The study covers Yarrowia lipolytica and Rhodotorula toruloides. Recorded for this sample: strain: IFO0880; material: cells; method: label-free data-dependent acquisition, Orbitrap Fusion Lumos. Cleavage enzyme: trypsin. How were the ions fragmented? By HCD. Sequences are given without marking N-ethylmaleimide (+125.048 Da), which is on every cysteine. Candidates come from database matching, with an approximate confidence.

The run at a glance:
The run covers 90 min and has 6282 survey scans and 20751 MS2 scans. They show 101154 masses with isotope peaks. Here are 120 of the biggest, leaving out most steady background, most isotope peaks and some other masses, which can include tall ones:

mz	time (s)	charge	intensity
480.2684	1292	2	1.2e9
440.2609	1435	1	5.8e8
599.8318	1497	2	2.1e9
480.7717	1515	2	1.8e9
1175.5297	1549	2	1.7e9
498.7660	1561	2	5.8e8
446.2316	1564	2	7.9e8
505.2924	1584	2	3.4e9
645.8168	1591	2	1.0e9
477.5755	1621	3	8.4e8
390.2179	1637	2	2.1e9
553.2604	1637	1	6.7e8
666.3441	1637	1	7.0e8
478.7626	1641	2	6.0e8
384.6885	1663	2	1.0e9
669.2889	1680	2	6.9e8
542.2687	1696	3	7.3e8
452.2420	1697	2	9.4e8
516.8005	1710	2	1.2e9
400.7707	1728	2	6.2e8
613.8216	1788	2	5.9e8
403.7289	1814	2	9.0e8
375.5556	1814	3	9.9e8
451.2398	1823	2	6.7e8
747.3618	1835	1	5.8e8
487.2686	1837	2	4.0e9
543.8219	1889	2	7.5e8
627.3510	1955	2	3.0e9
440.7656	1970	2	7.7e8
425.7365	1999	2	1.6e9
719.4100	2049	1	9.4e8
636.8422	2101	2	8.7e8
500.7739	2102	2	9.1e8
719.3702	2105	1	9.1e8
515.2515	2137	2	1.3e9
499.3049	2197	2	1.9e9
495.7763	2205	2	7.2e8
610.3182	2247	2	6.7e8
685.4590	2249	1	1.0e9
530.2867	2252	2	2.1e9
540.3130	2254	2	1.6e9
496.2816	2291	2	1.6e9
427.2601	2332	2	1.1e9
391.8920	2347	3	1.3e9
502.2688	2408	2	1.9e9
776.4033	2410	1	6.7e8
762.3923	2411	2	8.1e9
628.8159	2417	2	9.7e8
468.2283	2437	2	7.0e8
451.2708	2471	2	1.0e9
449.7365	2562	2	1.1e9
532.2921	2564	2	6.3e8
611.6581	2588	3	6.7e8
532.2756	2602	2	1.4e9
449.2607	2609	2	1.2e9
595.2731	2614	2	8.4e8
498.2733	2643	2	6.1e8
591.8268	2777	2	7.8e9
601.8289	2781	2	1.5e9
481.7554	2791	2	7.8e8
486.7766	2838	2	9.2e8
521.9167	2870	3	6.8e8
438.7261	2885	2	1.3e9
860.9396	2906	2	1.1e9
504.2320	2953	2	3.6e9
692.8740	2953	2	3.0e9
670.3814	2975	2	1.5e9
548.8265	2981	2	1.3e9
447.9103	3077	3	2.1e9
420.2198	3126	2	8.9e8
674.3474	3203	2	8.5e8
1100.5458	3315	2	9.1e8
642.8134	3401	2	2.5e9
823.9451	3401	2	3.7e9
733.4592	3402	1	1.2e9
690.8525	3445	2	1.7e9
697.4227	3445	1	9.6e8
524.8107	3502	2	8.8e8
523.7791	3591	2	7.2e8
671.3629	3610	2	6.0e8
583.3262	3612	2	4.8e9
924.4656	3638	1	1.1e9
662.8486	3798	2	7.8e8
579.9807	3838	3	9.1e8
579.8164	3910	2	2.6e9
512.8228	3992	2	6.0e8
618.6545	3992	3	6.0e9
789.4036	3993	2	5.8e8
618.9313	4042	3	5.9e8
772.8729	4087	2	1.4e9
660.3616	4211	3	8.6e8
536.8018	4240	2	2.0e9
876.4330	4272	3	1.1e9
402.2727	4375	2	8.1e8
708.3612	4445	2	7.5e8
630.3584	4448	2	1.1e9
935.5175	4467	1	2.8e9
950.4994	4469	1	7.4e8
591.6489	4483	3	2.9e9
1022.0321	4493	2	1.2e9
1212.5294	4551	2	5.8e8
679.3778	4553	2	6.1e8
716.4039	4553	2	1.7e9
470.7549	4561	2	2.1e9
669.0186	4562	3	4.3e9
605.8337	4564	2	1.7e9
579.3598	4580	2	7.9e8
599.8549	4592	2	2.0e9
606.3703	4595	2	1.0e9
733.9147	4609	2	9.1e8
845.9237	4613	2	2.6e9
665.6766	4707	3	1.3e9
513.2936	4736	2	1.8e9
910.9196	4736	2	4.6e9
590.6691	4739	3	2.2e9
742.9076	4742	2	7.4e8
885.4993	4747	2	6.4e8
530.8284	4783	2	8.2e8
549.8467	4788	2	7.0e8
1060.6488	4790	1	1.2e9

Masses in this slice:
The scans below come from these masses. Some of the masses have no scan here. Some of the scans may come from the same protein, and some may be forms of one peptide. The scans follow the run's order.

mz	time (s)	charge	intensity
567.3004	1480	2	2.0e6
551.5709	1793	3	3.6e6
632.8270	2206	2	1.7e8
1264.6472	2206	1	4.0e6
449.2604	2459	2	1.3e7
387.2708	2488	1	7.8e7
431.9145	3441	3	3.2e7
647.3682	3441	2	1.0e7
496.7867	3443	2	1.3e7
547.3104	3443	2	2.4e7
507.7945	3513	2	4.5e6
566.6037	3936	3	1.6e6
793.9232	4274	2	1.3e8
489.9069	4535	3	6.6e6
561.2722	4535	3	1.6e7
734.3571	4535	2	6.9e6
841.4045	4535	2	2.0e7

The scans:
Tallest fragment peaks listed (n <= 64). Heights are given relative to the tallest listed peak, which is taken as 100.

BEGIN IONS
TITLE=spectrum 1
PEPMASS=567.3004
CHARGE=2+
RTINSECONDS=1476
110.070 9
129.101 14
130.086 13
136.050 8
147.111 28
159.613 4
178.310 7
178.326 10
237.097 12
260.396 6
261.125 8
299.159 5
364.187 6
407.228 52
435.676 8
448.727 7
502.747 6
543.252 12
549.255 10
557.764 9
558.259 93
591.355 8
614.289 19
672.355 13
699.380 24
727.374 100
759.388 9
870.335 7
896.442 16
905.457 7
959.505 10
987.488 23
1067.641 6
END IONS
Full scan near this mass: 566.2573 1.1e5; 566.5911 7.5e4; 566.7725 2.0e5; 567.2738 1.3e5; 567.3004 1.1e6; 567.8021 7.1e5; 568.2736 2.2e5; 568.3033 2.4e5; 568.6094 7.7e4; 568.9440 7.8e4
Identified fragments: 129.101 y1-H2O | 130.086 y1-NH3 | 147.111 y1 | 261.125 internal PY | 364.187 b6++ | 407.228 y3 | 543.252 b4 | 591.355 y5 | 614.289 b5 | 699.380 a6 | 727.374 b6 | 987.488 b8
Leading candidate: REQEALPYK
Posterior probability: 0.95
Source protein: Nuclear movement protein nudC (FGENESH: predicted gene_2.716, A0A0K3CER4)

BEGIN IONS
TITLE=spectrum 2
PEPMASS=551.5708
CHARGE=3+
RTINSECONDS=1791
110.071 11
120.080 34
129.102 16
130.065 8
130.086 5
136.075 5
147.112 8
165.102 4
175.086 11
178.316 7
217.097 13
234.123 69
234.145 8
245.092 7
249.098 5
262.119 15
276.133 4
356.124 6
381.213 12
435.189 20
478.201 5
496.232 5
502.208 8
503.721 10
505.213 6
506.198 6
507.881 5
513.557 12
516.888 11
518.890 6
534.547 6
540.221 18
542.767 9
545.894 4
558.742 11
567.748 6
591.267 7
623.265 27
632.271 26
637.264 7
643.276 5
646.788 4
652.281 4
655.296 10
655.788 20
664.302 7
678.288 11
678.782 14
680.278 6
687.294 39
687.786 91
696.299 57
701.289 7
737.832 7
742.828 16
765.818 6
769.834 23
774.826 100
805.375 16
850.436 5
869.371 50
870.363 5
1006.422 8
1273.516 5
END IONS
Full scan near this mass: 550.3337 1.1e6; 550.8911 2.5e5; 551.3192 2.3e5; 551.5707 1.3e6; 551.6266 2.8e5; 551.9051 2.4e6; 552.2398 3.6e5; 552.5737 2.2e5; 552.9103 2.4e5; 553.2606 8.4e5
Identified fragments: 110.071 imm. H | 120.080 imm. F | 129.102 y1-H2O | 130.086 y1-NH3 | 147.112 y1 | 234.123 a2 | 234.145 y2 | 245.092 b2-NH3 | 262.119 b2 | 276.133 internal FQ | 381.213 y3 | 435.189 y7++ | 503.721 y8++ | 513.557 y12+++ | 545.894 precursor-NH3+++ | 558.742 y9-H2O++ | 567.748 y9++ | 623.265 y10-H2O++ | 632.271 y10++ | 643.276 y5 | 664.302 y11-CH4SO++ | 687.294 y11-H2O++ | 687.786 y11-NH3++ | 696.299 y11++ | 737.832 y12-CH4SO++ | 769.834 y12++ | 805.375 y7-CH4SO | 869.371 y7 | 1006.422 y8
Leading candidate: NFQEQHPEM(+15.99)DFSK
Posterior probability: 0.99
Source protein: Nuclear movement protein nudC (FGENESH: predicted gene_2.716, A0A0K3CER4)

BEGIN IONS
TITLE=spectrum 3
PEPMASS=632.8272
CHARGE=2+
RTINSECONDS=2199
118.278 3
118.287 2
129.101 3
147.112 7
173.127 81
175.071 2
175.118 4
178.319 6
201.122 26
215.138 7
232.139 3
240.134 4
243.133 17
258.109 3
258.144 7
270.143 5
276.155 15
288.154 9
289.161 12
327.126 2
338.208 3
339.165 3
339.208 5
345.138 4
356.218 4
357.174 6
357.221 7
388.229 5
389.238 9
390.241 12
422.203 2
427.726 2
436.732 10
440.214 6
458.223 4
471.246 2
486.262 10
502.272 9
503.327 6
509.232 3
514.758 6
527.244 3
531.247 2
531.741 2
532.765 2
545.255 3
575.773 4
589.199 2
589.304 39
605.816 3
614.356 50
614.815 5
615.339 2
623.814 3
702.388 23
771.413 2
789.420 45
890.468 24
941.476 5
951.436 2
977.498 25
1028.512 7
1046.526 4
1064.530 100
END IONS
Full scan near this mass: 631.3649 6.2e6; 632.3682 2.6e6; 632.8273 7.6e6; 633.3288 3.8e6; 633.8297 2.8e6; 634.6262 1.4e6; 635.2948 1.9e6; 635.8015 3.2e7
Identified fragments: 173.127 a2 | 175.071 internal SS | 175.118 y1 | 201.122 b2 | 232.139 y2 | 270.143 b3-H2O | 288.154 b3 | 289.161 y3 | 357.174 b4-H2O | 388.229 y4 | 436.732 y9-H2O++ | 458.223 b5-H2O | 502.272 y5 | 532.765 y11++ | 545.255 b6-H2O | 589.304 y6 | 702.388 y7 | 771.413 y8-H2O | 789.420 y8 | 890.468 y9 | 977.498 y10 | 1046.526 y11-H2O | 1064.530 y11
Leading candidate: SISSTSLSNVGGR
Posterior probability: 0.99
Source protein: BY PROTMAP: gi|472588017|gb|EMS25513.1| PH domain containing protein [Rhodosporidium toruloides NP11] gi|647401479|emb|CDR47744.1| RHTO0S15e01442g1_1 [Rhodosporidium toruloides] (FGENESH: predicted gene_7.474, A0A0K3CH19)

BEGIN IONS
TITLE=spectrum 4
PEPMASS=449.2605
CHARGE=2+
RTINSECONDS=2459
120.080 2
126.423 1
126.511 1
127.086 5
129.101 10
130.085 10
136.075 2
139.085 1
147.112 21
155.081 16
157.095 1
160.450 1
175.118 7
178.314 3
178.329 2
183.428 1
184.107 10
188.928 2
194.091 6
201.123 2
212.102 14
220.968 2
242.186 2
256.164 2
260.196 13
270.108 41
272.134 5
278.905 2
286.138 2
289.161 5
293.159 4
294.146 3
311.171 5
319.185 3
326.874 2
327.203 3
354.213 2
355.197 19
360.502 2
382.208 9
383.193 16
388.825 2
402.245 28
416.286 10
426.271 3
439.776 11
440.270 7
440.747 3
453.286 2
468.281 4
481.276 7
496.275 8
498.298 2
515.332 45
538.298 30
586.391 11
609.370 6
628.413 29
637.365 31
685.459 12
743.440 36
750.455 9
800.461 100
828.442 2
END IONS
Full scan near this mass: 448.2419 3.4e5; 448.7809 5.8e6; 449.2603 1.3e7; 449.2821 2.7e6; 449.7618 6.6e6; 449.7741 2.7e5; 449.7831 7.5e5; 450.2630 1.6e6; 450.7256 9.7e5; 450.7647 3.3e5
Identified fragments: 127.086 a2 | 155.081 b2 | 175.118 y1 | 270.108 b3 | 272.134 y2-NH3 | 286.138 internal GDI | 289.161 y2 | 355.197 a4 | 383.193 b4 | 402.245 y3 | 440.747 precursor-NH3++ | 468.281 a5 | 496.275 b5 | 498.298 y4-NH3 | 515.332 y4 | 628.413 y5 | 743.440 y6 | 800.461 y7
Leading candidate: PGDILINR
Posterior probability: 0.99
Source protein: BY PROTMAP: gi|472588017|gb|EMS25513.1| PH domain containing protein [Rhodosporidium toruloides NP11] gi|647401479|emb|CDR47744.1| RHTO0S15e01442g1_1 [Rhodosporidium toruloides] (FGENESH: predicted gene_7.474, A0A0K3CH19)

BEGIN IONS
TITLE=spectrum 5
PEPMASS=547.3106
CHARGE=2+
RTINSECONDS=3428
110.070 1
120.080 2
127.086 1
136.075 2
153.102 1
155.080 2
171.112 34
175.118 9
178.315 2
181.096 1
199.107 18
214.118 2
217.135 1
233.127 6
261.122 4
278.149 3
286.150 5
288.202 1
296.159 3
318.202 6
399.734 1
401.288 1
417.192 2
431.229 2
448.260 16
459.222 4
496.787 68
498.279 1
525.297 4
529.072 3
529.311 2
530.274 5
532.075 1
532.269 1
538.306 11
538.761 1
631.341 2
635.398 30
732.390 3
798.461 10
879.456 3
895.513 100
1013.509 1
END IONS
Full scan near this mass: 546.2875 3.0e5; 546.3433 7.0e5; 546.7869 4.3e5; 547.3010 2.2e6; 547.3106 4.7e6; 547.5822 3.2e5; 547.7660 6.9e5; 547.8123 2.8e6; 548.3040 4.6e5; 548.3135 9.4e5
Identified fragments: 110.070 imm. H | 136.075 imm. Y | 171.112 a2 | 175.118 y1 | 181.096 b2-H2O | 199.107 b2 | 233.127 internal PY-CO | 261.122 internal PY | 278.149 b3-H2O | 288.202 y2 | 296.159 b3 | 318.202 y5++ | 399.734 y6++ | 401.288 y3 | 431.229 a4 | 448.260 y7++ | 459.222 b4 | 496.787 y8++ | 538.306 precursor-H2O++ | 635.398 y5 | 798.461 y6 | 895.513 y7
Leading candidate: TPPYPHLLR
Posterior probability: 0.99
Source protein: Aconitate hydratase (Rt10032_c11g4609, A0A511KJN2)

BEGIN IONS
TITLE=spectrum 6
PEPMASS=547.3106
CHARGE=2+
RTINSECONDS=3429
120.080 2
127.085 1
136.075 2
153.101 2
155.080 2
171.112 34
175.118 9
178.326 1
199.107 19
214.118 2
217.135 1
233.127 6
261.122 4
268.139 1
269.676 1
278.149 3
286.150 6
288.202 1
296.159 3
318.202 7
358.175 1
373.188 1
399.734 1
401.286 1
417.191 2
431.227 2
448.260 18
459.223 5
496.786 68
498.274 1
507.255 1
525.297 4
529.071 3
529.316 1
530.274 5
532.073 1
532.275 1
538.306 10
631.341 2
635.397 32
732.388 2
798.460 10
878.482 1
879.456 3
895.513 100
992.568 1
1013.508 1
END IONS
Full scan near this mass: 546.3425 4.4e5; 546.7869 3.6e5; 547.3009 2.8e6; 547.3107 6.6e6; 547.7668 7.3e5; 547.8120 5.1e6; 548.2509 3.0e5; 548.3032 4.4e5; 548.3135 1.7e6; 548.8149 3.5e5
Same precursor as scan 5 and at about the same time. Recurring here: scan 5's y3, y5, y5++, y6, y6++, y7, y7++ and y8++.
Identified fragments: 136.075 imm. Y | 171.112 a2 | 175.118 y1 | 199.107 b2 | 233.127 internal PY-CO | 261.122 internal PY | 269.676 y4++ | 278.149 b3-H2O | 288.202 y2 | 296.159 b3 | 318.202 y5++ | 358.175 internal PPY | 399.734 y6++ | 401.286 y3 | 431.227 a4 | 448.260 y7++ | 459.223 b4 | 496.786 y8++ | 538.306 precursor-H2O++ | 635.397 y5 | 798.460 y6 | 878.482 y7-NH3 | 895.513 y7 | 992.568 y8
Leading candidate: TPPYPHLLR
Posterior probability: 0.99
Source protein: Aconitate hydratase (Rt10032_c11g4609, A0A511KJN2)

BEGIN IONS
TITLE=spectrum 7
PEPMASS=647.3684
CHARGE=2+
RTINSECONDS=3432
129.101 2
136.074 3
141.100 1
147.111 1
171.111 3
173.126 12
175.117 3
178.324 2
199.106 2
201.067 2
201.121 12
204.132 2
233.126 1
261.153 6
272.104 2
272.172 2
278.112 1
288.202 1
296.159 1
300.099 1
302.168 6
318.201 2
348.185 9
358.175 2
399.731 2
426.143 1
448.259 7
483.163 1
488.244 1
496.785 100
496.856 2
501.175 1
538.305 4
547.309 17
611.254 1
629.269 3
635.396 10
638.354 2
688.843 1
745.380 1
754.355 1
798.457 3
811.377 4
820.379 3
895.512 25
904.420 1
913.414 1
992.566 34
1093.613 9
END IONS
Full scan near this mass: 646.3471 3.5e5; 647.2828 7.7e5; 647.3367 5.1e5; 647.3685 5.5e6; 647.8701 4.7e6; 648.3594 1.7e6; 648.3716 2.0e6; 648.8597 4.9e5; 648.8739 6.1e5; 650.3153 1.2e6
Against scan 5, this peptide measures about 200.12 Da heavier. The peaks in common include scan 5's y2, y5, y5++, y6, y6++, y7, y7++ and y8++.
Identified fragments: 136.074 imm. Y | 171.111 internal TP-CO | 173.126 a2 | 175.117 y1 | 199.106 internal TP | 201.121 b2 | 288.202 y2 | 296.159 internal TPP | 302.168 b3 | 318.201 y5++ | 358.175 internal PPY | 399.731 y6++ | 448.259 y7++ | 496.785 y8++ | 538.305 y9-H2O++ | 547.309 y9++ | 635.396 y5 | 638.354 precursor-H2O++ | 798.457 y6 | 895.512 y7 | 992.566 y8 | 1093.613 y9
Leading candidate: SITPPYPHLLR
Posterior probability: 0.99
Source protein: Aconitate hydratase (Rt10032_c11g4609, A0A511KJN2)

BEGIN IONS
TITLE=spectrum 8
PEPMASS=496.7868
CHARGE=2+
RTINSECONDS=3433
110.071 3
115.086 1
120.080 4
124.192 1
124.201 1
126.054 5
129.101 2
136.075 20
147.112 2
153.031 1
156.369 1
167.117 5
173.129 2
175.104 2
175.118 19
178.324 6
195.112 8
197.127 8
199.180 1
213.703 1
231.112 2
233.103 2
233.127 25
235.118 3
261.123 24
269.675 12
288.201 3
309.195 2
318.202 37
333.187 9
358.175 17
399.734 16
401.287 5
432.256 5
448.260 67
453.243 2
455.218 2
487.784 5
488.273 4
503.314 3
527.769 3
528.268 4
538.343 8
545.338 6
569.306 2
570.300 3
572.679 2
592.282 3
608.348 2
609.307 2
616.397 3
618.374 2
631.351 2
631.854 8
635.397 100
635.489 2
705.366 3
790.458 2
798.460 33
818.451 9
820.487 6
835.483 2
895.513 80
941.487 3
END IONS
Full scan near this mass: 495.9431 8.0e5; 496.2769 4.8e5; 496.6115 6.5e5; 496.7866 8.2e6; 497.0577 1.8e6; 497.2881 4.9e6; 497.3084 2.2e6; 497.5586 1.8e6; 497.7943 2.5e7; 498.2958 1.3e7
Against scan 5, this peptide measures about 101.05 Da lighter. The two peak together, so the shorter may have broken off the longer in the ion source. Recurring here: scan 5's y2, y3, y5, y5++, y6, y6++, y7 and y7++. Moved by the same mass: scan 5's b3 to 195.112 (b2 here), b4 to 358.175 (b3 here).
Identified fragments: 110.071 imm. H | 136.075 imm. Y | 167.117 a2 | 175.118 y1 | 195.112 b2 | 233.127 internal PY-CO | 235.118 internal PH | 261.123 internal PY | 269.675 y4++ | 288.201 y2 | 318.202 y5++ | 358.175 b3 | 399.734 y6++ | 401.287 y3 | 448.260 y7++ | 487.784 precursor-H2O++ | 488.273 precursor-NH3++ | 538.343 y4 | 592.282 b5 | 618.374 y5-NH3 | 635.397 y5 | 705.366 b6 | 790.458 a7 | 798.460 y6 | 818.451 b7 | 895.513 y7
Leading candidate: PPYPHLLR
Posterior probability: 0.99
Source protein: Aconitate hydratase (Rt10032_c11g4609, A0A511KJN2)

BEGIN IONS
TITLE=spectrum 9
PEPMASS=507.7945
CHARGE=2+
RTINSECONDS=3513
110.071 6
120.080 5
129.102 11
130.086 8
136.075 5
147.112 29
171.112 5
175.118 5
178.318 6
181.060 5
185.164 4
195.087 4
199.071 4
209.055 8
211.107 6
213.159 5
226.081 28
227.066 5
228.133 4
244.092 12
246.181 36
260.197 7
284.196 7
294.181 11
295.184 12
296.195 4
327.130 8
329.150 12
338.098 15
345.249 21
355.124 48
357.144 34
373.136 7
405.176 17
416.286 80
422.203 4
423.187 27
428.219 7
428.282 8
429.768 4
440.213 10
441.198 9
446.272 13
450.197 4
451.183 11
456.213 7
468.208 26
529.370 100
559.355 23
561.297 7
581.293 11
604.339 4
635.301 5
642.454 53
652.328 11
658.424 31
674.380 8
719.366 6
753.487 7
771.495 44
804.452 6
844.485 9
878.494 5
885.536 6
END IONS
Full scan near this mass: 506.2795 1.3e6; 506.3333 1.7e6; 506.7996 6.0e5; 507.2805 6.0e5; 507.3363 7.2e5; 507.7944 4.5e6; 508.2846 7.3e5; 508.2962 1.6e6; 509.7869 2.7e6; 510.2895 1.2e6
Identified fragments: 129.102 y1-H2O | 130.086 y1-NH3 | 147.112 y1 | 171.112 internal AV | 226.081 b2-H2O | 227.066 b2-NH3 | 244.092 b2 | 246.181 y2 | 284.196 internal LAV | 345.249 y3 | 355.124 b3-H2O | 373.136 b3 | 416.286 y4 | 468.208 b4-H2O | 529.370 y5 | 581.293 b5-H2O | 642.454 y6 | 652.328 b6-H2O | 753.487 y7-H2O | 771.495 y7 | 885.536 y8
Leading candidate: ENELLAVVK
Posterior probability: 0.99
Source protein: BY PROTMAP: gi|472588017|gb|EMS25513.1| PH domain containing protein [Rhodosporidium toruloides NP11] gi|647401479|emb|CDR47744.1| RHTO0S15e01442g1_1 [Rhodosporidium toruloides] (FGENESH: predicted gene_7.474, A0A0K3CH19)

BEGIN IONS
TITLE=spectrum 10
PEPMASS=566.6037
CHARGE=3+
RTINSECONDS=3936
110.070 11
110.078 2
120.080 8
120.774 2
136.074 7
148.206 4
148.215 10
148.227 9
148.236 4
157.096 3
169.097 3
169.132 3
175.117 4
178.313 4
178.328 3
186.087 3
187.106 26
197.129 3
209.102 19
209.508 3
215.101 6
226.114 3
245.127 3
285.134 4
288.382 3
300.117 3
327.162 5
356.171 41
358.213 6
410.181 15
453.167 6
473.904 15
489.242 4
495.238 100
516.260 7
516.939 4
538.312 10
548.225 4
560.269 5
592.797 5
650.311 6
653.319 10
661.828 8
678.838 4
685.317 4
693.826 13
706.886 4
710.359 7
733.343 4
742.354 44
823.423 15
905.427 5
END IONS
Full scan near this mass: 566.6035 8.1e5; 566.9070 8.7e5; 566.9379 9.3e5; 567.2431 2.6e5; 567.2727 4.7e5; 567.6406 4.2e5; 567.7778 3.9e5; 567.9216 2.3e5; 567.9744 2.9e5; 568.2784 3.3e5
Identified fragments: 110.070 imm. H | 175.117 y1 | 187.106 a2 | 215.101 b2 | 300.117 internal PSD | 327.162 y4++ | 495.238 y12+++ | 516.260 y3 | 592.797 y9++ | 650.311 y10++ | 653.319 y4 | 661.828 y11-CH4SO++ | 685.317 y11-NH3++ | 693.826 y11++ | 710.359 y12-CH4SO++ | 733.343 y12-H2O++ | 742.354 y12++ | 823.423 y6
Leading candidate: DVPSDM(+15.99)TIGLHLCR
Posterior probability: 0.99
Source protein: UROD/MetE-like protein (AAT19DRAFT_12920, A0A2T0AD11)

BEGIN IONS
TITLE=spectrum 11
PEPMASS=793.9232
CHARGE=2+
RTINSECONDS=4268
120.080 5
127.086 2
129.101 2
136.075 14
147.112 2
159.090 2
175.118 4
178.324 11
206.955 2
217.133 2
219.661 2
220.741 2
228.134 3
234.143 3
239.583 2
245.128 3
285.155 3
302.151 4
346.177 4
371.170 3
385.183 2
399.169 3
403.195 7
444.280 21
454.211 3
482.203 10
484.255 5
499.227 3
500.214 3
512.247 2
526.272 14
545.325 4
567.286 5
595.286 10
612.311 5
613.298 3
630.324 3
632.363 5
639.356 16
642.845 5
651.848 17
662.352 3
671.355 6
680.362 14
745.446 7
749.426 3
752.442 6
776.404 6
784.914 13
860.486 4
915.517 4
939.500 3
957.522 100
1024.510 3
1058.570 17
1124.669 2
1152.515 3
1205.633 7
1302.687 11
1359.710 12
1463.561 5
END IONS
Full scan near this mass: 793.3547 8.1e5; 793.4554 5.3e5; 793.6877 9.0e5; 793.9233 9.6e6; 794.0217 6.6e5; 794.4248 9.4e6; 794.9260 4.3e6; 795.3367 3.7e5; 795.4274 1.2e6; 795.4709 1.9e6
Identified fragments: 120.080 imm. F | 129.101 y1-H2O | 147.112 y1 | 217.133 internal PF-CO | 228.134 b2 | 234.143 y2 | 245.128 internal PF | 285.155 b3 | 302.151 internal GPF | 346.177 internal PFT | 403.195 internal GPFT | 444.280 y4 | 512.247 b5-NH3 | 545.325 y5 | 612.311 b6-H2O | 613.298 b6-NH3 | 630.324 b6 | 632.363 y6 | 642.845 y12-H2O++ | 651.848 y12++ | 671.355 y13-H2O++ | 680.362 y13++ | 745.446 y7 | 784.914 precursor-H2O++ | 939.500 y9-H2O | 957.522 y9 | 1024.510 b10-H2O | 1058.570 y10 | 1205.633 y11 | 1302.687 y12 | 1359.710 y13
Leading candidate: LNGPFTPDLSTPLSK
Posterior probability: 0.99
Source protein: Aconitate hydratase (Rt10032_c11g4609, A0A511KJN2)

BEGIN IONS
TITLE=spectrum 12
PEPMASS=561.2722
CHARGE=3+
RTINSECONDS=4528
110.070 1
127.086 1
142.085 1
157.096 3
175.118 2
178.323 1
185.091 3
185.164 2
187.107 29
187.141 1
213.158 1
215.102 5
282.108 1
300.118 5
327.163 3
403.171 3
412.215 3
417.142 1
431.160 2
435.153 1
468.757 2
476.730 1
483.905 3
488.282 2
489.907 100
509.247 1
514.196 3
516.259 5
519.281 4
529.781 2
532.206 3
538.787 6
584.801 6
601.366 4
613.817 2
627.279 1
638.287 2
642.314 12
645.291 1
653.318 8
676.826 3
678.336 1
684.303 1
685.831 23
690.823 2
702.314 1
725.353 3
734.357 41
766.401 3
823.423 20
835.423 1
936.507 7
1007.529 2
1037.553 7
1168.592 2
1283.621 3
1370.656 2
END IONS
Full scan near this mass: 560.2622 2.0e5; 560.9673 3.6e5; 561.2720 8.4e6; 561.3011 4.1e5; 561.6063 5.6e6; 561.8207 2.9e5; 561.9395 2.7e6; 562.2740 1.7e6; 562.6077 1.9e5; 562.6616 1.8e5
Compared with scan 10, this peptide measures about 15.99 Da lighter. The peaks in common include scan 10's b2, y1, y3, y4, y4++ and y6. Moved by the same mass, divided by the ion's charge: that scan's y9++ to 584.801, y10++ to 642.314, y11++ to 685.831, y12++ to 734.357, y12+++ to 489.907.
Identified fragments: 110.070 imm. H | 157.096 internal PS-CO | 175.118 y1 | 185.091 internal PS | 187.107 a2 | 215.102 b2 | 282.108 internal PSD-H2O | 300.118 internal PSD | 327.163 y4++ | 403.171 y2 | 412.215 y6++ | 431.160 internal PSDM | 435.153 internal SDMT | 468.757 y7++ | 489.907 y12+++ | 516.259 y3 | 519.281 y8++ | 532.206 internal PSDMT | 584.801 y9++ | 642.314 y10++ | 645.291 internal PSDMTI | 653.318 y4 | 676.826 y11-H2O++ | 685.831 y11++ | 725.353 y12-H2O++ | 734.357 y12++ | 766.401 y5 | 823.423 y6 | 936.507 y7 | 1037.553 y8 | 1168.592 y9 | 1283.621 y10 | 1370.656 y11
Leading candidate: DVPSDMTIGLHLCR
Posterior probability: 0.99
Source protein: UROD/MetE-like protein (AAT19DRAFT_12920, A0A2T0AD11)

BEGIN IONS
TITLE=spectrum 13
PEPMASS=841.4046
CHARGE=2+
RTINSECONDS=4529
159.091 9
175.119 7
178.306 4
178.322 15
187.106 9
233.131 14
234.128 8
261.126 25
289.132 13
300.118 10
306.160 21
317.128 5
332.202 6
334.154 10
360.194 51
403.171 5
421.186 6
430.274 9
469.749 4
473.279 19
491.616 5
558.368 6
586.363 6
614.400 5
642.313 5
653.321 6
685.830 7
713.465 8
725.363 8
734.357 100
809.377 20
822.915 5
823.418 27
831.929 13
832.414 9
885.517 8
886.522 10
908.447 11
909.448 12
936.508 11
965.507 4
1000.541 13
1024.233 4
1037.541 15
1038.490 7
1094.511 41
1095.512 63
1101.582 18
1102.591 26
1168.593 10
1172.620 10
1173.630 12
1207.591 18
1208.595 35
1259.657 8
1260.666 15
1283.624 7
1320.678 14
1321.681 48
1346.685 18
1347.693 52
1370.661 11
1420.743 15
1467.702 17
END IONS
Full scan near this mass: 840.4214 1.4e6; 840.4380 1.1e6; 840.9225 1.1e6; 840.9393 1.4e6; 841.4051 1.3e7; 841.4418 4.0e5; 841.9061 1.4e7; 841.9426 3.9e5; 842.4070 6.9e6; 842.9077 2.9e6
The same neutral mass as scan 12, in a different charge state and at about the same time. Shared peaks include scan 12's y7, y8, y9, y10, y10++, y11, y11++ and y12++.
Identified fragments: 175.119 y1 | 187.106 a2 | 300.118 internal PSD | 403.171 y2 | 642.313 y10++ | 653.321 y4 | 685.830 y11++ | 725.363 y12-H2O++ | 734.357 y12++ | 823.418 y6 | 936.508 y7 | 1037.541 y8 | 1168.593 y9 | 1283.624 y10 | 1370.661 y11 | 1467.702 y12
Leading candidate: DVPSDMTIGLHLCR
Posterior probability: 0.99
Source protein: UROD/MetE-like protein (AAT19DRAFT_12920, A0A2T0AD11)
Further peaks fit a co-eluting peptide: M(+15.99)LVLLGEVGGVEEYR/2 at m/z 840.44, with 261.126 b2 | 360.194 b3 | 473.279 b4 | 586.363 b5 | 809.377 y7 | 908.447 y8 | 1094.511 y10 | 1207.591 y11 | 1320.678 y12

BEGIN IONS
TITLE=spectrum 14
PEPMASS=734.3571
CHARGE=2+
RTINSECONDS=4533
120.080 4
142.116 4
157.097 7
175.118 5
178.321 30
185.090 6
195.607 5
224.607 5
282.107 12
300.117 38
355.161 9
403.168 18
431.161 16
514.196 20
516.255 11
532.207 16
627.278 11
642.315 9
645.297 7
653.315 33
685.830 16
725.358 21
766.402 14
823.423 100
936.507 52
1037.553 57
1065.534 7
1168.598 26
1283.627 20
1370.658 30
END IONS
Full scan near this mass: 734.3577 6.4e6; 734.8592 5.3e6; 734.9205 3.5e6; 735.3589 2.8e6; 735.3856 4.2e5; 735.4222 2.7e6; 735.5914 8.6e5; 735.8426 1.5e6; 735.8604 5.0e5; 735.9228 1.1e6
Against scan 13, the neutral mass is about 214.10 Da lighter. The two peak together, so the shorter may have broken off the longer in the ion source. Shared peaks include that scan's y6, y7, y8, y9, y10, y10++, y11 and y11++.
Identified fragments: 157.097 a2 | 175.118 y1 | 185.090 b2 | 282.107 b3-H2O | 300.117 b3 | 403.168 y2 | 431.161 b4 | 514.196 b5-H2O | 516.255 y3 | 532.207 b5 | 627.278 b6-H2O | 642.315 y10++ | 645.297 b6 | 653.315 y4 | 685.830 y11++ | 725.358 precursor-H2O++ | 766.402 y5 | 823.423 y6 | 936.507 y7 | 1037.553 y8 | 1065.534 b10 | 1168.598 y9 | 1283.627 y10 | 1370.658 y11
Leading candidate: PSDMTIGLHLCR
Posterior probability: 0.99
Source protein: UROD/MetE-like protein (AAT19DRAFT_12920, A0A2T0AD11)

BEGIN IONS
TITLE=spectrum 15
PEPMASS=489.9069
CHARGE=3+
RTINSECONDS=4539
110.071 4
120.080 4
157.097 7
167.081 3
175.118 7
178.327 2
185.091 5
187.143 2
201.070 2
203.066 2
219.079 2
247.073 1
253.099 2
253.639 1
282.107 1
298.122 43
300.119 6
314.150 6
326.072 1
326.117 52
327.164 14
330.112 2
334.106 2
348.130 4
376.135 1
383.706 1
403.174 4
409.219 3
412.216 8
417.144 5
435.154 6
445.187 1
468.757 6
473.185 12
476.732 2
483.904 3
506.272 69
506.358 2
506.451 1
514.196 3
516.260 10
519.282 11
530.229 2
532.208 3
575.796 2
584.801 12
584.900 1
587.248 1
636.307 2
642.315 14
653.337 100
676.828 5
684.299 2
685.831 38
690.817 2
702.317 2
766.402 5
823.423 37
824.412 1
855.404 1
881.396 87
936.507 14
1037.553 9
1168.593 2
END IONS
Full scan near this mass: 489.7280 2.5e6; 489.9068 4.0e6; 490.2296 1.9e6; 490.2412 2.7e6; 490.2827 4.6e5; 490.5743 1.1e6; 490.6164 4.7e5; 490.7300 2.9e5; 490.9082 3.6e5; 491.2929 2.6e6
The same neutral mass as scan 14, at another charge and at about the same time. Shared peaks include that scan's y3, y5, y6, y7, y8, y9, y10++ and y11++.
Identified fragments: 110.071 imm. H | 157.097 a2 | 167.081 b2-H2O | 175.118 y1 | 185.091 b2 | 282.107 b3-H2O | 300.119 b3 | 327.164 y4++ | 334.106 internal SDM | 383.706 y5++ | 403.174 y2 | 412.216 y6++ | 435.154 internal SDMT | 468.757 y7++ | 476.732 b9++ | 483.904 precursor-H2O+++ | 514.196 b5-H2O | 516.260 y3 | 519.282 y8++ | 532.208 b5 | 575.796 y9-H2O++ | 584.801 y9++ | 642.315 y10++ | 676.828 y11-H2O++ | 684.299 b7-H2O | 685.831 y11++ | 702.317 b7 | 766.402 y5 | 823.423 y6 | 936.507 y7 | 1037.553 y8 | 1168.593 y9
Leading candidate: PSDMTIGLHLCR
Posterior probability: 0.99
Source protein: UROD/MetE-like protein (AAT19DRAFT_12920, A0A2T0AD11)

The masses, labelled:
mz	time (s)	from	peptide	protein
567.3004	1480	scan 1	REQEALPYK	Nuclear movement protein nudC (A0A0K3CER4)
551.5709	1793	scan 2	NFQEQHPEM(+15.99)DFSK	Nuclear movement protein nudC (A0A0K3CER4)
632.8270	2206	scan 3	SISSTSLSNVGGR	BY PROTMAP: gi|472588017|gb|EMS25513.1| PH domain containing protein [Rhodosporidium toruloides NP11] gi|647401479|emb|CDR47744.1| RHTO0S15e01442g1_1 [Rhodosporidium toruloides] (A0A0K3CH19)
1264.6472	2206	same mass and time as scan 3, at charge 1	SISSTSLSNVGGR	BY PROTMAP: gi|472588017|gb|EMS25513.1| PH domain containing protein [Rhodosporidium toruloides NP11] gi|647401479|emb|CDR47744.1| RHTO0S15e01442g1_1 [Rhodosporidium toruloides] (A0A0K3CH19)
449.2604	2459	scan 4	PGDILINR	BY PROTMAP: gi|472588017|gb|EMS25513.1| PH domain containing protein [Rhodosporidium toruloides NP11] gi|647401479|emb|CDR47744.1| RHTO0S15e01442g1_1 [Rhodosporidium toruloides] (A0A0K3CH19)
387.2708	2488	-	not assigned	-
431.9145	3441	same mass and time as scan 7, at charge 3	SITPPYPHLLR	Aconitate hydratase (A0A511KJN2)
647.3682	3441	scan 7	SITPPYPHLLR	Aconitate hydratase (A0A511KJN2)
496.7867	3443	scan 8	PPYPHLLR	Aconitate hydratase (A0A511KJN2)
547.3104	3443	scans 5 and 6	TPPYPHLLR	Aconitate hydratase (A0A511KJN2)
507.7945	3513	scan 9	ENELLAVVK	BY PROTMAP: gi|472588017|gb|EMS25513.1| PH domain containing protein [Rhodosporidium toruloides NP11] gi|647401479|emb|CDR47744.1| RHTO0S15e01442g1_1 [Rhodosporidium toruloides] (A0A0K3CH19)
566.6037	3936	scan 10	DVPSDM(+15.99)TIGLHLCR	UROD/MetE-like protein (A0A2T0AD11)
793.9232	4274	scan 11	LNGPFTPDLSTPLSK	Aconitate hydratase (A0A511KJN2)
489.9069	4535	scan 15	PSDMTIGLHLCR	UROD/MetE-like protein (A0A2T0AD11)
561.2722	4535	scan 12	DVPSDMTIGLHLCR	UROD/MetE-like protein (A0A2T0AD11)
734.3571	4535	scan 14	PSDMTIGLHLCR	UROD/MetE-like protein (A0A2T0AD11)
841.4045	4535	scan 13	DVPSDMTIGLHLCR	UROD/MetE-like protein (A0A2T0AD11)

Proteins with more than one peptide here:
- Scans 1 and 2: 2 peptides of Nuclear movement protein nudC (FGENESH: predicted gene_2.716, A0A0K3CER4). These scans cover residues 32-40 and 180-192 of its 196 residues.
- Scans 3, 4 and 9: 3 peptides of BY PROTMAP: gi|472588017|gb|EMS25513.1| PH domain containing protein [Rhodosporidium toruloides NP11] gi|647401479|emb|CDR47744.1| RHTO0S15e01442g1_1 [Rhodosporidium toruloides] (FGENESH: predicted gene_7.474, A0A0K3CH19). These scans cover residues 49-56, 252-260 and 672-684 of its 855 residues.
- Scans 5, 6, 7, 8 and 11: 4 peptides of Aconitate hydratase (Rt10032_c11g4609, A0A511KJN2). These scans cover residues 316-326 and 631-645 of its 1083 residues.
- Scans 10, 12, 13, 14 and 15: 2 peptides of UROD/MetE-like protein (AAT19DRAFT_12920, A0A2T0AD11). These scans cover residues 245-258 of its 396 residues.